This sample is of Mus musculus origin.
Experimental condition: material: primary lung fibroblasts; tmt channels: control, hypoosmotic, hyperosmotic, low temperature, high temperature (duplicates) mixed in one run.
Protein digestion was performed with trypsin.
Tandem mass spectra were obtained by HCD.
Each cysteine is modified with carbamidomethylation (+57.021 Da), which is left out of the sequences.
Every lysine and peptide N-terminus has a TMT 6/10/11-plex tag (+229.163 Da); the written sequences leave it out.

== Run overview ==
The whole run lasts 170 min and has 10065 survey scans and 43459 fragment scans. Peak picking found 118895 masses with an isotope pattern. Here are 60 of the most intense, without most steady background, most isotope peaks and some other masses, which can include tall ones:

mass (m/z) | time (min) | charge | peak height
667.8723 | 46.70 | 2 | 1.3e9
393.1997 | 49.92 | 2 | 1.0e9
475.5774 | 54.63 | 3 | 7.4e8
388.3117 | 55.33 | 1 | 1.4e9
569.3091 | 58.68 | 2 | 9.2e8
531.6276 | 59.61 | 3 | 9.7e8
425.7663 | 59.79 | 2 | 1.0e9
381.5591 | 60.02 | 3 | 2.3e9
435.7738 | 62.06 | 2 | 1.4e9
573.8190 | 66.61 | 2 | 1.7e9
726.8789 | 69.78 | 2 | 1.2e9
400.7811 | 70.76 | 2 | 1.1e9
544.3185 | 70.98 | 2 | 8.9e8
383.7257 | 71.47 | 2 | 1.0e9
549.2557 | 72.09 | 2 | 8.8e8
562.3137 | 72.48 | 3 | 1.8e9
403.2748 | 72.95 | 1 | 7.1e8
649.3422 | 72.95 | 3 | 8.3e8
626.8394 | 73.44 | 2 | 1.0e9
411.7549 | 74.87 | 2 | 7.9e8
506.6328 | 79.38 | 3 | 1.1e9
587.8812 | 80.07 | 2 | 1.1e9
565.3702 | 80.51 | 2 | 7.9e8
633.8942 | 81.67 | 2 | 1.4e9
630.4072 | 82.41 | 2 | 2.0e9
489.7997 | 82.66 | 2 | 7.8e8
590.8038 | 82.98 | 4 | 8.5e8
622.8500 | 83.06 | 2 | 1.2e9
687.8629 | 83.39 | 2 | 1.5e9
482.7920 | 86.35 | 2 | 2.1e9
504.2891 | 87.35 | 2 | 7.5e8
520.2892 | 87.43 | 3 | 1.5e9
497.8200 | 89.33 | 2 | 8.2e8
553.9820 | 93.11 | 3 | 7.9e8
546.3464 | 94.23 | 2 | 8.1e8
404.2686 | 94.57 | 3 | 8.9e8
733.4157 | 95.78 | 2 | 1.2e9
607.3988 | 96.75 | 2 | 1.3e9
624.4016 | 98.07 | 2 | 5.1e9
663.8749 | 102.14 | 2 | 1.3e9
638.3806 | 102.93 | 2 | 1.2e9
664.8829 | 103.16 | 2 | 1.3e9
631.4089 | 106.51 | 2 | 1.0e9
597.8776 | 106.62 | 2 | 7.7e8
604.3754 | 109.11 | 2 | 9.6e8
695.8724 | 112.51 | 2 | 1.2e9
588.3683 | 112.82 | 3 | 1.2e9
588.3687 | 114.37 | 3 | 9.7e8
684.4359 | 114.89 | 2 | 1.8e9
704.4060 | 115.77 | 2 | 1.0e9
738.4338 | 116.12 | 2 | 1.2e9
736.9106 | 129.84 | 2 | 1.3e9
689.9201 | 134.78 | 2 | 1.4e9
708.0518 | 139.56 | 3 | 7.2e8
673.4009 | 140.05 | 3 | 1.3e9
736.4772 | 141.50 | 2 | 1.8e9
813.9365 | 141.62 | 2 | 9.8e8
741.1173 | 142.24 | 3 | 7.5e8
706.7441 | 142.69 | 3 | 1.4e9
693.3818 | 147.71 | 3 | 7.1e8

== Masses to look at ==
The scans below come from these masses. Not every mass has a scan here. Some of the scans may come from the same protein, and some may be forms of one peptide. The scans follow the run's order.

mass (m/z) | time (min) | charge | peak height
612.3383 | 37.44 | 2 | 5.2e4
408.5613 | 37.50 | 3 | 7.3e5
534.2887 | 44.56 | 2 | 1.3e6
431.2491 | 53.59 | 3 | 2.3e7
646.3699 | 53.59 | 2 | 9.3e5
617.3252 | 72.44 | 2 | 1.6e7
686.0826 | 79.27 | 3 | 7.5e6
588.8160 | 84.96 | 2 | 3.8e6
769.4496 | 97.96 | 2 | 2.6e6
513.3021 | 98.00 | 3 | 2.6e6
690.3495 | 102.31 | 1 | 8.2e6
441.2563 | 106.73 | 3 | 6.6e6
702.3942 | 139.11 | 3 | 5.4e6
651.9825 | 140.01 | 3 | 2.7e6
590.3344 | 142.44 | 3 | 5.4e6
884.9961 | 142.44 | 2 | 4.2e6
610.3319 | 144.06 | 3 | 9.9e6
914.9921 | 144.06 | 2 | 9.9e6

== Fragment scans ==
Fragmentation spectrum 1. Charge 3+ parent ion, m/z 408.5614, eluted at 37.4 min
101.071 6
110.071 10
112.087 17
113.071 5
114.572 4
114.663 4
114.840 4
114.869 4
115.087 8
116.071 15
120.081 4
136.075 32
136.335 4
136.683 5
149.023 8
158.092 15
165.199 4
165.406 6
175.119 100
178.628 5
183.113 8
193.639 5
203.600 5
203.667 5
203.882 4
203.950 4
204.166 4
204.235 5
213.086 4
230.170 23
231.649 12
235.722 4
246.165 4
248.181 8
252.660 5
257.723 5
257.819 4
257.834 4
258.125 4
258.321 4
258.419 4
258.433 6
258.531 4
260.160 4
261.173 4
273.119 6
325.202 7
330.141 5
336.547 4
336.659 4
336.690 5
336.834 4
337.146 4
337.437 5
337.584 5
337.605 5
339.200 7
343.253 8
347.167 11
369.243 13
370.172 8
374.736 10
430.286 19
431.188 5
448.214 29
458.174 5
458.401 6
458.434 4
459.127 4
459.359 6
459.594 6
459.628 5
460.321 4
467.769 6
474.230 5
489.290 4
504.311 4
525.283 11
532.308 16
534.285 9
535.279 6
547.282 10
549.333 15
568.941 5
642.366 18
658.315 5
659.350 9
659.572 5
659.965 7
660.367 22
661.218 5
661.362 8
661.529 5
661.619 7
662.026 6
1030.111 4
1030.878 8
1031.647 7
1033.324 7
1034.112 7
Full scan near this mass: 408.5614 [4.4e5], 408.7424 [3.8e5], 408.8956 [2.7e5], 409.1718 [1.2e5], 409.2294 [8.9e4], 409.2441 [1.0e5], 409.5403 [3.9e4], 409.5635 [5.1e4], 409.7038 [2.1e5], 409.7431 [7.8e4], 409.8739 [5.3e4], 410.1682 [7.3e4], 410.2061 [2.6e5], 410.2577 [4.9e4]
Peptide call: RYQVTGDR
Probability: 99%
From: m7GpppX diphosphatase (Dcps, Q9DAR7)
Peaks accounted for: {"y1": 175.119, "y3": 347.167, "y4": 448.214, "y5": 547.282, "b1 2+": 193.639, "b2": 549.333, "b3 2+": 339.200, "b6 2+": 467.769, "b7 2+": 525.283, "y1-NH3": 158.092, "y2-NH3": 273.119, "y3-NH3": 330.141, "y4-NH3": 431.188, "y6-NH3": 658.315, "b2-NH3": 532.308, "b3-NH3": 660.367, "imm(Q)": 101.071, "imm(R-NH3)": 112.087, "imm(Y)": 136.075, "cleaved tag": 230.170}

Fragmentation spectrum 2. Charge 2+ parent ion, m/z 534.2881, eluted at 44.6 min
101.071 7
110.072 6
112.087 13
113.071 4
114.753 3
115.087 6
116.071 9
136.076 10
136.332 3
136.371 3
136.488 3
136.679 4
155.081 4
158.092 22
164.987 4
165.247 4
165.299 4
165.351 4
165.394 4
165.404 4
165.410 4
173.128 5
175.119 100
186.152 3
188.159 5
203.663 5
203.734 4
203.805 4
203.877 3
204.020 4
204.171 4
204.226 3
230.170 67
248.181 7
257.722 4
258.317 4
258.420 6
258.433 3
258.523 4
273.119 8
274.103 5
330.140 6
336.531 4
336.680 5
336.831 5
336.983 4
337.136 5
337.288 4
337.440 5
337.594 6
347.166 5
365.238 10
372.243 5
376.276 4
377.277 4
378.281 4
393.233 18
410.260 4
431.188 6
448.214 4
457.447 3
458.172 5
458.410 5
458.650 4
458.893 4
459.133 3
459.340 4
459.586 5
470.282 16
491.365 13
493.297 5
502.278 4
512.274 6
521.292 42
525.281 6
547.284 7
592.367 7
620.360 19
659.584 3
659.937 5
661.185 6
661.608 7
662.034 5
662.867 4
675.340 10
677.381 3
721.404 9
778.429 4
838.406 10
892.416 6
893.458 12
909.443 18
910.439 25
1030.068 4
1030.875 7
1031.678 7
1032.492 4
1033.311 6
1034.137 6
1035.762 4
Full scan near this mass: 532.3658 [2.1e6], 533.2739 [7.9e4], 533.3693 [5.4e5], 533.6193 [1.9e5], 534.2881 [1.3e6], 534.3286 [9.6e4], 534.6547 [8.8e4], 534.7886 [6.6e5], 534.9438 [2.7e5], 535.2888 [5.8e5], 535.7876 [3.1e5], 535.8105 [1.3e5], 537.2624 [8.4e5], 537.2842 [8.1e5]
Against scan 1, this peptide measures about 156.10 Da lighter. The peaks in common include that scan's y1, y3, y4 and y5. Shifted by that mass: scan 1's b2 to 393.233 (b1 here).
Peptide call: YQVTGDR
Probability: 99%
From: m7GpppX diphosphatase (Dcps, Q9DAR7)
Peaks accounted for: {"y1": 175.119, "y3": 347.166, "y4": 448.214, "y5": 547.284, "y6": 675.340, "b1": 393.233, "b2": 521.292, "b3": 620.360, "b4": 721.404, "b5": 778.429, "b6": 893.458, "y1-NH3": 158.092, "y2-NH3": 273.119, "y3-NH3": 330.140, "y4-NH3": 431.188, "a1": 365.238, "a2": 493.297, "a3": 592.367, "p-H2O 2+": 525.281, "TGD internal": 274.103, "imm(Q)": 101.071, "imm(R-NH3)": 112.087, "imm(Y)": 136.076, "cleaved tag": 230.170}

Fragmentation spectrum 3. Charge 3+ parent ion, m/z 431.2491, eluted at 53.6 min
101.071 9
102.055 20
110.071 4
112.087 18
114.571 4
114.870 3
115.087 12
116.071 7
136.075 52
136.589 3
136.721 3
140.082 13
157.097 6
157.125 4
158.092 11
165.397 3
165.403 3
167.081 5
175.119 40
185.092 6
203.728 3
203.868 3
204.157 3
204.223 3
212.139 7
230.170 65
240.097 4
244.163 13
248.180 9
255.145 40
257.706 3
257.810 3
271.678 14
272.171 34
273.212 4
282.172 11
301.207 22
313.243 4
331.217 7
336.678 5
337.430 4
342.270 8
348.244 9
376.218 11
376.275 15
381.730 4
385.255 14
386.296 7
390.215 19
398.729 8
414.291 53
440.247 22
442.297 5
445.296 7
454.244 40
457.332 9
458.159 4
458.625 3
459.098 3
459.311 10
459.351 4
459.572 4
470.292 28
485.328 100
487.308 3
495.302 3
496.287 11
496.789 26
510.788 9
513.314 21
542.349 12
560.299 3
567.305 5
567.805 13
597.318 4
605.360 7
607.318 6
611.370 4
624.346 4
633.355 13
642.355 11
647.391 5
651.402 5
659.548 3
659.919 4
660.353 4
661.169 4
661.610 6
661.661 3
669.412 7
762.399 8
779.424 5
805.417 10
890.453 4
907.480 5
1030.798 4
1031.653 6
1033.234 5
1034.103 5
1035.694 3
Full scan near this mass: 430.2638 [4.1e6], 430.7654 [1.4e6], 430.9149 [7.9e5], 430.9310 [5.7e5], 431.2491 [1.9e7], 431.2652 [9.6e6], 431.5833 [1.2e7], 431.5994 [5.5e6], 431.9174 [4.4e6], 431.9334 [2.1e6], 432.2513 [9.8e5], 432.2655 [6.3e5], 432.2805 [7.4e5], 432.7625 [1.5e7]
Peptide call: TRYEQLPR
Probability: 99%
From: Tight junction protein 1 (Tjp1, P39447)
Peaks accounted for: {"y1": 175.119, "y2": 272.171, "y2 2+": 136.589, "y3": 385.255, "y4": 513.314, "y5": 642.355, "y6": 805.417, "b1": 331.217, "b2 2+": 244.163, "b4": 779.424, "b4 2+": 390.215, "b5": 907.480, "b5 2+": 454.244, "b6 2+": 510.788, "y1-NH3": 158.092, "y2-NH3": 255.145, "y4-H2O": 495.302, "y4-NH3": 496.287, "y5-H2O": 624.346, "b2-NH3": 470.292, "b3-NH3": 633.355, "b4-NH3": 762.399, "b5-NH3": 890.453, "imm(Q)": 101.071, "imm(E)": 102.055, "imm(R-NH3)": 112.087, "imm(Y)": 136.075, "cleaved tag": 230.170}

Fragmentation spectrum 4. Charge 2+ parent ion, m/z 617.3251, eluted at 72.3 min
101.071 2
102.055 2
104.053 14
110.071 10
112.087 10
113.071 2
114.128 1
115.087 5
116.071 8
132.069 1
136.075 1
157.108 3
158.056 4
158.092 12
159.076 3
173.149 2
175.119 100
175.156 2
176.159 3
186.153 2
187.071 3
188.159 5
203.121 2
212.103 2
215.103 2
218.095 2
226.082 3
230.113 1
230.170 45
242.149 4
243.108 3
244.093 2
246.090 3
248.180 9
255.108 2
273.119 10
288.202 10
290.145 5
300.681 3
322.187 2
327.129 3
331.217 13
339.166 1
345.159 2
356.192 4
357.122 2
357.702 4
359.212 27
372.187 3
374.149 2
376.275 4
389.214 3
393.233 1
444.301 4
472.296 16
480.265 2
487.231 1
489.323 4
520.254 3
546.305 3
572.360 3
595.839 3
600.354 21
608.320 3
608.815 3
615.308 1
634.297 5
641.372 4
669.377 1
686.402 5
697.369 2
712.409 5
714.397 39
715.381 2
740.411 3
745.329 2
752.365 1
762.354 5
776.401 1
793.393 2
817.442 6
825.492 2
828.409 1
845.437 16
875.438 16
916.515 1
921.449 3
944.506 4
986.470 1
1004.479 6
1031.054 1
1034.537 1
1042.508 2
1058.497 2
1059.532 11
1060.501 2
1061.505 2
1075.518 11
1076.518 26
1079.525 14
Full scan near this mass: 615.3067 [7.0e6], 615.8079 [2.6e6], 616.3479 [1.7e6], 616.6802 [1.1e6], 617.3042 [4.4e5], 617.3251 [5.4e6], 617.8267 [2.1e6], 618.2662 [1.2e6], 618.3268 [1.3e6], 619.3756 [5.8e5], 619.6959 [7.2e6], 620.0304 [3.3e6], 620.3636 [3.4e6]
Peptide call: ELQNMVDR
Probability: 99%
From: FYVE and coiled-coil domain-containing protein 1 (Fyco1, Q8VDC1)
Peaks accounted for: {"y1": 175.119, "y2": 290.145, "y3": 389.214, "y4": 520.254, "y5": 634.297, "y6": 762.354, "y7": 875.438, "b1": 359.212, "b2": 472.296, "b3": 600.354, "b4": 714.397, "b5": 845.437, "b6": 944.506, "b7": 1059.532, "y1-H2O": 157.108, "y1-NH3": 158.092, "y2-NH3": 273.119, "y3-NH3": 372.187, "y6-NH3": 745.329, "b4-NH3": 697.369, "b5-NH3": 828.409, "b7-NH3": 1042.508, "a1": 331.217, "a2": 444.301, "a3": 572.360, "a4": 686.402, "a5": 817.442, "a6": 916.515, "p-H2O 2+": 608.320, "p-NH3 2+": 608.815, "VD internal": 215.103, "NM-CO internal": 218.095, "LQ internal": 242.149, "QN internal": 243.108, "NM internal": 246.090, "NMV internal": 345.159, "LQN internal": 356.192, "QNM internal": 374.149, "LQNM internal": 487.231, "imm(Q)": 101.071, "imm(E)": 102.055, "imm(M)": 104.053, "imm(R-NH3)": 112.087, "cleaved tag": 230.170}

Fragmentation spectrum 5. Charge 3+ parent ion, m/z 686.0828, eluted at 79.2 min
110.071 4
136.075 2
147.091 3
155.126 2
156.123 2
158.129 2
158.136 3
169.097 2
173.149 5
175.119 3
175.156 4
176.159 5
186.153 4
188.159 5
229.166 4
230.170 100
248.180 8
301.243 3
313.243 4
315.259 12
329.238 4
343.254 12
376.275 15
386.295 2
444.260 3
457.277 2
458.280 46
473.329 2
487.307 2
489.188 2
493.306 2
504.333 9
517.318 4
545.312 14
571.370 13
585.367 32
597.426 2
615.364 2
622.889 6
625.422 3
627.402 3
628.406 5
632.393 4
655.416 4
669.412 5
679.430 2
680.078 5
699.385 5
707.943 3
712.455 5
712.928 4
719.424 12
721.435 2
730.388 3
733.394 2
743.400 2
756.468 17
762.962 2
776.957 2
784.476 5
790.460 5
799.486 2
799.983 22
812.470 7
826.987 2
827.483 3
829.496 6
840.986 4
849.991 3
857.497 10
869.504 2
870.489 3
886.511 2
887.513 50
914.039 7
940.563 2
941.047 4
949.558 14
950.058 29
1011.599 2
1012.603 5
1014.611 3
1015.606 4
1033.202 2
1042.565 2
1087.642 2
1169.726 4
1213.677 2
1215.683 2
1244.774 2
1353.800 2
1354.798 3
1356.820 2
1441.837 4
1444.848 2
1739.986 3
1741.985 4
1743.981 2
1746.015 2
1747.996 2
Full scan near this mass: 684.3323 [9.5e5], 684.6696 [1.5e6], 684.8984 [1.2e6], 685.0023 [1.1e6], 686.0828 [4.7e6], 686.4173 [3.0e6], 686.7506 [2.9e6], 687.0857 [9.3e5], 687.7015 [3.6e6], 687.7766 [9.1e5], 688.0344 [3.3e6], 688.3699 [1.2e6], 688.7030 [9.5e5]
Peptide call: IDSPGLKPASQQK
Probability: 99%
From: Tight junction protein 1 (Tjp1, P39447)
Peaks accounted for: {"y1": 376.275, "y2": 504.333, "y3": 632.393, "y4": 719.424, "y5": 790.460, "y6": 887.513, "y6 2+": 444.260, "y7": 1244.774, "y7 2+": 622.889, "y8 2+": 679.430, "y9 2+": 707.943, "y10 2+": 756.468, "y11 2+": 799.983, "y12 2+": 857.497, "b1": 343.254, "b2": 458.280, "b3": 545.312, "b5": 699.385, "b6": 812.470, "b7": 1169.726, "b7 2+": 585.367, "b9 2+": 669.412, "b10 2+": 712.928, "b11 2+": 776.957, "b12 2+": 840.986, "y2-NH3": 487.307, "y3-NH3": 615.364, "y6-H2O": 869.504, "y6-NH3": 870.489, "a1": 315.259, "a3": 517.318, "a6": 784.476, "p-H2O 3+": 680.078, "PA internal": 169.097, "PGLK internal": 625.422, "cleaved tag": 230.170}

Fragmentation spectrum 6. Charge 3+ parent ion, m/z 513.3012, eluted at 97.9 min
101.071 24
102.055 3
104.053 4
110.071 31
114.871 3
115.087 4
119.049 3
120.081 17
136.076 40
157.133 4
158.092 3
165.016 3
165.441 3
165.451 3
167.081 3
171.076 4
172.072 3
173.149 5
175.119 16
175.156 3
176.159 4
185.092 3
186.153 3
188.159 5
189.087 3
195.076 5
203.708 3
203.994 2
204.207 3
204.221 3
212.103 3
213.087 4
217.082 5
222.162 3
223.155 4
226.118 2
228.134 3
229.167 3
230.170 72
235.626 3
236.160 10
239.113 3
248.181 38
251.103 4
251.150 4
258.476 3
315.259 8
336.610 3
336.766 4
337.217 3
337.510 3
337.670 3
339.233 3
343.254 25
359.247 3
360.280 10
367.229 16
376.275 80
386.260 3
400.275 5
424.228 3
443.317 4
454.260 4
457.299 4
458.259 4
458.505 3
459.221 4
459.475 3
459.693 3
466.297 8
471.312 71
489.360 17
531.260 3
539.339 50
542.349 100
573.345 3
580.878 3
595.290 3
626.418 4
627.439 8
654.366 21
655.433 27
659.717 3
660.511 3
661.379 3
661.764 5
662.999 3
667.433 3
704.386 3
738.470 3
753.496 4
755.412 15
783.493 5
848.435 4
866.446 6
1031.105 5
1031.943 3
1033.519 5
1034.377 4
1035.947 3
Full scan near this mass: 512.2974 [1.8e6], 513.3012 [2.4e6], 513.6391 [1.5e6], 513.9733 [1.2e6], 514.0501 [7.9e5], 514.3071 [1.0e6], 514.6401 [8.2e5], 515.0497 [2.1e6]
Peptide call: LQALQTDYK
Probability: 90%
From: FYVE and coiled-coil domain-containing protein 1 (Fyco1, Q8VDC1)
Peaks accounted for: {"y1": 376.275, "y2": 539.339, "y3": 654.366, "y4": 755.412, "b1": 343.254, "b2": 471.312, "b3": 542.349, "b4": 655.433, "b5": 783.493, "y1-NH3": 359.247, "y5-NH3": 866.446, "a1": 315.259, "a2": 443.317, "a4": 627.439, "TD-CO internal": 189.087, "TD internal": 217.082, "imm(Q)": 101.071, "imm(Y)": 136.076, "cleaved tag": 230.170}

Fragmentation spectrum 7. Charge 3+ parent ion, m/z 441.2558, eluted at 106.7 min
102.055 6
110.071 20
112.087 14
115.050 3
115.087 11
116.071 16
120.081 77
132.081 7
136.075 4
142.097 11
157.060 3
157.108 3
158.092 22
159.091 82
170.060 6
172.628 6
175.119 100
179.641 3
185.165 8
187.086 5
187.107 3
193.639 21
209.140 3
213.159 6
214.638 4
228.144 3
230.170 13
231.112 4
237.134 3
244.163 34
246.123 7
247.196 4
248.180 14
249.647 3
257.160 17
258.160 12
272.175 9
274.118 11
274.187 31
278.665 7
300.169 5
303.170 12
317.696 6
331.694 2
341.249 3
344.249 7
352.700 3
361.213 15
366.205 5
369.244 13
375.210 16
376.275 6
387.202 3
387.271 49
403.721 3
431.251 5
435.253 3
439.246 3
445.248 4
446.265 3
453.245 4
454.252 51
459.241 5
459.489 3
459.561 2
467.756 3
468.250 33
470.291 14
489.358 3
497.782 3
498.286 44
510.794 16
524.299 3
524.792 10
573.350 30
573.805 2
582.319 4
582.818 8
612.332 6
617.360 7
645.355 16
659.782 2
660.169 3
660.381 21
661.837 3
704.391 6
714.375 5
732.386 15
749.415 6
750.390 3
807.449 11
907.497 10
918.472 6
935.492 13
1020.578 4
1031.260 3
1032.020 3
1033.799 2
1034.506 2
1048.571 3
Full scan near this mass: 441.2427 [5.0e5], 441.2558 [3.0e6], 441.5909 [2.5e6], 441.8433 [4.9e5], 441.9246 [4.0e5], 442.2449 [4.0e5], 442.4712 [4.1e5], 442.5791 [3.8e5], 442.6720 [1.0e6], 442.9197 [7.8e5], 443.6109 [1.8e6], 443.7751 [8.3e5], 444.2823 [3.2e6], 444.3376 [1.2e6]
Peptide call: REFSWIVR
Probability: 99%
From: FYVE and coiled-coil domain-containing protein 1 (Fyco1, Q8VDC1)
Peaks accounted for: {"y1": 175.119, "y2": 274.187, "y3": 387.271, "y4": 573.350, "y5": 660.381, "y6": 807.449, "b1 2+": 193.639, "b2 2+": 258.160, "b3 2+": 331.694, "b4": 749.415, "b4 2+": 375.210, "b5": 935.492, "b5 2+": 468.250, "b6": 1048.571, "b6 2+": 524.792, "y1-H2O": 157.108, "y1-NH3": 158.092, "y2-NH3": 257.160, "y4-NH3 2+": 278.665, "b2-NH3": 498.286, "b2-NH3 2+": 249.647, "b3-NH3": 645.355, "b4-NH3": 732.386, "b4-H2O 2+": 366.205, "b5-NH3": 918.472, "b5-H2O 2+": 459.241, "a5": 907.497, "a6": 1020.578, "p-H2O 3+": 435.253, "IV-CO internal": 185.165, "IV internal": 213.159, "SW-CO internal": 246.123, "WI-CO internal": 272.175, "SW internal": 274.118, "WI internal": 300.169, "SWI internal": 387.202, "imm(E)": 102.055, "imm(R-NH3)": 112.087, "imm(F)": 120.081, "imm(W)": 159.091, "cleaved tag": 230.170}

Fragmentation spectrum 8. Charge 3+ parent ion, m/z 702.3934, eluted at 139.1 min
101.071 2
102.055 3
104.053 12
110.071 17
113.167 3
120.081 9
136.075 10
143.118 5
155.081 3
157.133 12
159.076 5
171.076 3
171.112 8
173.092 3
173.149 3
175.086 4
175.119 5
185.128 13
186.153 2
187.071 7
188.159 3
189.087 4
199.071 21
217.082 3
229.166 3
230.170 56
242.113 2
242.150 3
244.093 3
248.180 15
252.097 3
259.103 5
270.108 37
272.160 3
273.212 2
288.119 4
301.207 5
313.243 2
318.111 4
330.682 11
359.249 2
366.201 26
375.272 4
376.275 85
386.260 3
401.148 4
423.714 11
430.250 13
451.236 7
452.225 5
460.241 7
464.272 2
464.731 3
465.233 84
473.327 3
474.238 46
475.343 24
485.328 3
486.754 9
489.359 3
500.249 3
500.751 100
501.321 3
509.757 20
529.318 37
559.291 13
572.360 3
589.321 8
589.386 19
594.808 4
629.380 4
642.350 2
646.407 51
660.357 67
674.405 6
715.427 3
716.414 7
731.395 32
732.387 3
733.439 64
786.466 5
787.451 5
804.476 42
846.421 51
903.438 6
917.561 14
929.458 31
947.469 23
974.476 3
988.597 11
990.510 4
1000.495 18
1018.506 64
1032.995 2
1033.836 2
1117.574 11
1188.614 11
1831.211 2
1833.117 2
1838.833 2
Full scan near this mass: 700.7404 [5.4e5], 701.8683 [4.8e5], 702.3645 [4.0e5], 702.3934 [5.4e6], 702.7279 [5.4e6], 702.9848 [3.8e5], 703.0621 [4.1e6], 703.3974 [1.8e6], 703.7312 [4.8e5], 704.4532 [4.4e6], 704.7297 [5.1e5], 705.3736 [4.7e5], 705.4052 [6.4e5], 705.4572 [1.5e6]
Peptide call: AEVMADTAVALASGNVK
Probability: 99%
From: Neurofibromin (Nf1, Q04690)
Peaks accounted for: {"y1": 376.275, "y2": 475.343, "y3": 589.386, "y4": 646.407, "y5": 733.439, "y6": 804.476, "y7": 917.561, "y8": 988.597, "b1": 301.207, "b2": 430.250, "b3": 529.318, "b4": 660.357, "b5": 731.395, "b6": 846.421, "b7": 947.469, "b8": 1018.506, "b9": 1117.574, "b10": 1188.614, "y1-NH3": 359.249, "y3-NH3": 572.360, "y4-NH3": 629.380, "y5-H2O": 715.427, "y5-NH3": 716.414, "y6-H2O": 786.466, "y6-NH3": 787.451, "b4-H2O": 642.350, "b7-H2O": 929.458, "b8-H2O": 1000.495, "a1": 273.212, "a3": 501.321, "a8": 990.510, "AV-CO internal": 143.118, "TA-H2O internal": 155.081, "AL-CO internal": 157.133, "AS internal": 159.076, "AV internal": 171.112, "TA internal": 173.092, "AL internal": 185.128, "AD internal": 187.071, "DT-CO internal": 189.087, "DT-H2O internal": 199.071, "DT internal": 217.082, "AVA internal": 242.150, "SGN internal": 259.103, "ADT-H2O internal": 270.108, "TAV internal": 272.160, "ADT internal": 288.119, "MAD internal": 318.111, "imm(E)": 102.055, "imm(M)": 104.053, "cleaved tag": 230.170}

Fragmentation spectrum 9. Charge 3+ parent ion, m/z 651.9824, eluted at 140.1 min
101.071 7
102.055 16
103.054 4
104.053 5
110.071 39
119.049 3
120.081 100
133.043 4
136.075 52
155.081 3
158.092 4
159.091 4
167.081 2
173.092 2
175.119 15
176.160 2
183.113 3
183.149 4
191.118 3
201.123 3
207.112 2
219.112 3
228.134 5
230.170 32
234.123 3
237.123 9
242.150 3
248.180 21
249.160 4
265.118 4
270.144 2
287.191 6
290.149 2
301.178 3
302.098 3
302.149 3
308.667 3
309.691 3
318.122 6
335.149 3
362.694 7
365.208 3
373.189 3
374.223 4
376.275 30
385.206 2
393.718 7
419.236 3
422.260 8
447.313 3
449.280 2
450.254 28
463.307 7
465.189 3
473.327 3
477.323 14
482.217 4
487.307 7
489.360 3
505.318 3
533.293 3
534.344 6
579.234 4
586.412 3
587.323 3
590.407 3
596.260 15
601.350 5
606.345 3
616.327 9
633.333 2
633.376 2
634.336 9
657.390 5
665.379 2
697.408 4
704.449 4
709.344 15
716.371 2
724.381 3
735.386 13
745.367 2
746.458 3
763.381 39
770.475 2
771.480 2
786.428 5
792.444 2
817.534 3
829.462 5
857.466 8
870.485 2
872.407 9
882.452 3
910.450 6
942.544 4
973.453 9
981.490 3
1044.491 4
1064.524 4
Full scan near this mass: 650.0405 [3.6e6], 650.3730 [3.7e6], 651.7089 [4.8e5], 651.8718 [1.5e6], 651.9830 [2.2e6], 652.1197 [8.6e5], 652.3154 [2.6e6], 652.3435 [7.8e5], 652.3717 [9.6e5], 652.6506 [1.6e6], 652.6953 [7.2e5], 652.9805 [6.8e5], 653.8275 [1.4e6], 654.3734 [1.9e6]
Peptide call: GYPSEFATYLNFCR
Probability: 99%
From: Casein kinase I isoform delta (Csnk1d, Q9DC28)
Peaks accounted for: {"y1": 175.119, "y2": 335.149, "y3": 482.217, "y4": 596.260, "y5": 709.344, "y6": 872.407, "y7": 973.453, "y8": 1044.491, "b1": 287.191, "b2": 450.254, "b4": 634.336, "b5": 763.381, "b6": 910.450, "b7": 981.490, "y1-NH3": 158.092, "y2-NH3": 318.122, "y3-NH3": 465.189, "y4-NH3": 579.234, "b4-H2O": 616.327, "b5-H2O": 745.367, "b8-H2O": 1064.524, "a2": 422.260, "a4": 606.345, "a5": 735.386, "a6": 882.452, "AT-H2O internal": 155.081, "AT internal": 173.092, "FA-CO internal": 191.118, "FA internal": 219.112, "LN internal": 228.134, "TY-CO internal": 237.123, "TY internal": 265.118, "imm(E)": 102.055, "imm(F)": 120.081, "imm(C(cam))": 133.043, "imm(Y)": 136.075, "cleaved tag": 230.170}

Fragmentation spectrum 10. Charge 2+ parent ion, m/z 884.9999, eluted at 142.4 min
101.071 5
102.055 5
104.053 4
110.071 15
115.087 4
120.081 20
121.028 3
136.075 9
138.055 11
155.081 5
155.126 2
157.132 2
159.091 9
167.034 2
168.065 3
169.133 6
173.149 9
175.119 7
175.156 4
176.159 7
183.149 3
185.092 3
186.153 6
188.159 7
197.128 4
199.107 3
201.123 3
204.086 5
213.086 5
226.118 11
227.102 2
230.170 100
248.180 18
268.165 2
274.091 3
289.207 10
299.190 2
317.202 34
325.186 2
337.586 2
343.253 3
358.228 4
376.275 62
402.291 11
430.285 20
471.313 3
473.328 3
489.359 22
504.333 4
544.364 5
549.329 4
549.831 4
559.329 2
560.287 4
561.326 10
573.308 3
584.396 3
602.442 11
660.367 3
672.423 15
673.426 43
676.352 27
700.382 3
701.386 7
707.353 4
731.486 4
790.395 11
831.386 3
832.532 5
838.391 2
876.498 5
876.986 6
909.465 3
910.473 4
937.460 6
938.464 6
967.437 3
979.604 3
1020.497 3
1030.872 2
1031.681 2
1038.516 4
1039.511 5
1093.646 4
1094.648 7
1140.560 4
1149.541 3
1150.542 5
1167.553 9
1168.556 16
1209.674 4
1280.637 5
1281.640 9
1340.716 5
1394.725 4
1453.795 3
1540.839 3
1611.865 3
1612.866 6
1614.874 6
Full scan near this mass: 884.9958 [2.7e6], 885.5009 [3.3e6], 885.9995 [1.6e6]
Peptide call: SIMDNFTEIIK
Probability: 99%
From: Mediator of RNA polymerase II transcription subunit 22 (Med22, Q62276)
Peaks accounted for: {"y1": 376.275, "y2": 489.359, "y3": 602.442, "y4": 731.486, "y5": 832.532, "y6": 979.604, "y7": 1093.646, "b1": 317.202, "b2": 430.285, "b3": 561.326, "b4": 676.352, "b5": 790.395, "b6": 937.460, "b7": 1038.516, "b8": 1167.553, "b9": 1280.637, "b7-H2O": 1020.497, "b8-H2O": 1149.541, "a1": 289.207, "a2": 402.291, "a6": 909.465, "imm(E)": 102.055, "imm(M)": 104.053, "imm(F)": 120.081, "cleaved tag": 230.170, "b6 isotope": 938.464, "b7 isotope": 1039.511}

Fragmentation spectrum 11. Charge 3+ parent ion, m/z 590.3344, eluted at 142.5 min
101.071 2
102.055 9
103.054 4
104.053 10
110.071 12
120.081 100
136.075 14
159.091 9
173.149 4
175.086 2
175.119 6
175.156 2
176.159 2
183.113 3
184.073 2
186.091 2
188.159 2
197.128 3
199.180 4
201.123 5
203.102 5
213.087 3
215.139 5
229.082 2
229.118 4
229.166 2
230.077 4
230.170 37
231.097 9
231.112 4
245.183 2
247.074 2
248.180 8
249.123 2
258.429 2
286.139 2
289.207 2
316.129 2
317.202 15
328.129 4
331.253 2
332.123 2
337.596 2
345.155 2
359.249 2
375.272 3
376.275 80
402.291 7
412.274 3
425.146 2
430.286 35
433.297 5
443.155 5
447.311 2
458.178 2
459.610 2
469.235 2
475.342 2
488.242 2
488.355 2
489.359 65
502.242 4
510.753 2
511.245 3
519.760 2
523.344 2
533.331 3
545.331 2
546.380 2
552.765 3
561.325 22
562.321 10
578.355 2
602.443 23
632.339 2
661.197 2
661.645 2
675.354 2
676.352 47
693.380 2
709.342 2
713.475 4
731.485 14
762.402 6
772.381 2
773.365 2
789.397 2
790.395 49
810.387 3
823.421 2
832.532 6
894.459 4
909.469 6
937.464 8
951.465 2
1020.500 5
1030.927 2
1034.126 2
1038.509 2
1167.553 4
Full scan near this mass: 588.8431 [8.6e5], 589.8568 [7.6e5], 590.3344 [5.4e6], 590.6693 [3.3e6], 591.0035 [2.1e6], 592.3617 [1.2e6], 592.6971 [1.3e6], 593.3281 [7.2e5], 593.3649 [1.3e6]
Same neutral mass as scan 10, in a different charge state and at about the same time. Recurring here: that scan's b6, b7, b8, y1, y2, y3, y4 and y5.
Peptide call: SIMDNFTEIIK
Probability: 99%
From: Mediator of RNA polymerase II transcription subunit 22 (Med22, Q62276)
Peaks accounted for: {"y1": 376.275, "y2": 489.359, "y2 2+": 245.183, "y3": 602.443, "y4": 731.485, "y5": 832.532, "b1": 317.202, "b2": 430.286, "b3": 561.325, "b4": 676.352, "b5": 790.395, "b6": 937.464, "b7": 1038.509, "b8": 1167.553, "y1-NH3": 359.249, "y4-H2O": 713.475, "b2-H2O": 412.274, "b5-H2O": 772.381, "b5-NH3": 773.365, "b7-H2O": 1020.500, "a1": 289.207, "a2": 402.291, "a3": 533.331, "a5": 762.402, "a6": 909.469, "TE-CO internal": 203.102, "TE-H2O internal": 213.087, "DN internal": 230.077, "TE internal": 231.097, "FT-H2O internal": 231.112, "MD internal": 247.074, "FT internal": 249.123, "imm(E)": 102.055, "imm(M)": 104.053, "imm(F)": 120.081, "cleaved tag": 230.170}

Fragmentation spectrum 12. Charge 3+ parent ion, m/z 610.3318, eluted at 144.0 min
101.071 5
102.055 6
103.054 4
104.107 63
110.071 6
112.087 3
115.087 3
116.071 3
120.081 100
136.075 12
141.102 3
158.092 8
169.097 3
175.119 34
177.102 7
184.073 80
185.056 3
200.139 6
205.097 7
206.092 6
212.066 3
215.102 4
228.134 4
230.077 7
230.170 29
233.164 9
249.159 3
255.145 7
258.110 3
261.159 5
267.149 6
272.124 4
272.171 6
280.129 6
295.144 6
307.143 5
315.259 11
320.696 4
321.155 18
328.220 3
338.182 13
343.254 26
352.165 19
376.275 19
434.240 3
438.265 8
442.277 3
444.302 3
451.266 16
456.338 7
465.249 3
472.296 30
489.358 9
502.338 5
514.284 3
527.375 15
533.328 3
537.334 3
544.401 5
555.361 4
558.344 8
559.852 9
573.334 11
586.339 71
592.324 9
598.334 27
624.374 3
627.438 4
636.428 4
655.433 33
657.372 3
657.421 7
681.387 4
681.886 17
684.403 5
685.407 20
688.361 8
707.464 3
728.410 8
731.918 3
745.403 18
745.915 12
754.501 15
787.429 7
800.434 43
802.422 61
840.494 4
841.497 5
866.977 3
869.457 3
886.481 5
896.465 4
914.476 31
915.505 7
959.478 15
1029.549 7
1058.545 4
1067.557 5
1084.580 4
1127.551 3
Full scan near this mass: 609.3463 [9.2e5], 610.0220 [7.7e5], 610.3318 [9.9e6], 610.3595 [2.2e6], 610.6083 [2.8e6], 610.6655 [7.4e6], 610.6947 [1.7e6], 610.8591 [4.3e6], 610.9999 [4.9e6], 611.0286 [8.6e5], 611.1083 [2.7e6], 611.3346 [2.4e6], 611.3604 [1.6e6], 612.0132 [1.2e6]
Peptide call: IENVDNLGFFIYR
Probability: 99%
From: Integral membrane protein 2B (Itm2b, O89051)
Peaks accounted for: {"y1": 175.119, "y2": 338.182, "y3": 451.266, "y4": 598.334, "y5": 745.403, "y6": 802.422, "y7": 915.505, "y8": 1029.549, "b1": 343.254, "b2": 472.296, "b3": 586.339, "b4": 685.407, "b5": 800.434, "b6": 914.476, "b8": 1084.580, "y1-NH3": 158.092, "y2-NH3": 321.155, "y3-NH3": 434.240, "y9-NH3": 1127.551, "b6-H2O": 896.465, "b8-NH3": 1067.557, "a1": 315.259, "a2": 444.302, "a3": 558.344, "a6": 886.481, "GF-CO internal": 177.102, "NL-CO internal": 200.139, "GF internal": 205.097, "VD internal": 215.102, "NL internal": 228.134, "DN internal": 230.077, "FI-CO internal": 233.164, "FI internal": 261.159, "FF-CO internal": 267.149, "FF internal": 295.144, "GFF internal": 352.165, "LGFF internal": 465.249, "imm(E)": 102.055, "imm(R-NH3)": 112.087, "imm(F)": 120.081, "imm(Y)": 136.075, "cleaved tag": 230.170}

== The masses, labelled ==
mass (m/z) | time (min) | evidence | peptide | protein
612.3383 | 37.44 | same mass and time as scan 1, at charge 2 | RYQVTGDR | Dcps
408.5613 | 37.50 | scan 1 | RYQVTGDR | Dcps
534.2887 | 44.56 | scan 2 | YQVTGDR | Dcps
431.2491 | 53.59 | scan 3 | TRYEQLPR | Tjp1
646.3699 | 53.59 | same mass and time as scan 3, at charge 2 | TRYEQLPR | Tjp1
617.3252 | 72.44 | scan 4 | ELQNMVDR | Fyco1
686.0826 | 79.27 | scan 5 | IDSPGLKPASQQK | Tjp1
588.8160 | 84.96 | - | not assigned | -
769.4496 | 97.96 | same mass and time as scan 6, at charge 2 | LQALQTDYK | Fyco1
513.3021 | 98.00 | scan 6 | LQALQTDYK | Fyco1
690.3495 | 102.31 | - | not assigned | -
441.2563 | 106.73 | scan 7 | REFSWIVR | Fyco1
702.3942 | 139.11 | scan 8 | AEVMADTAVALASGNVK | Nf1
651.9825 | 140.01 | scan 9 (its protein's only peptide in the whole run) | GYPSEFATYLNFCR | Csnk1d (rests on one peptide)
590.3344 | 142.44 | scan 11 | SIMDNFTEIIK | Med22
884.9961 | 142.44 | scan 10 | SIMDNFTEIIK | Med22
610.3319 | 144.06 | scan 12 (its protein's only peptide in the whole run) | IENVDNLGFFIYR | Itm2b (rests on one peptide)
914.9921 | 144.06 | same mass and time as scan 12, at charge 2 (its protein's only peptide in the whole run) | IENVDNLGFFIYR | Itm2b (rests on one peptide)

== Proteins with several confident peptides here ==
- Scans 1 and 2: 2 peptides of m7GpppX diphosphatase (Dcps, Q9DAR7). These scans cover residues 254-261 of its 338 residues.
- Scans 3 and 5: 2 peptides of Tight junction protein 1 (Tjp1, P39447). These scans cover residues 910-922 and 1143-1150 of its 1745 residues.
- Scans 4, 6 and 7: 3 peptides of FYVE and coiled-coil domain-containing protein 1 (Fyco1, Q8VDC1). These scans cover residues 588-595, 603-611 and 1143-1150 of its 1437 residues.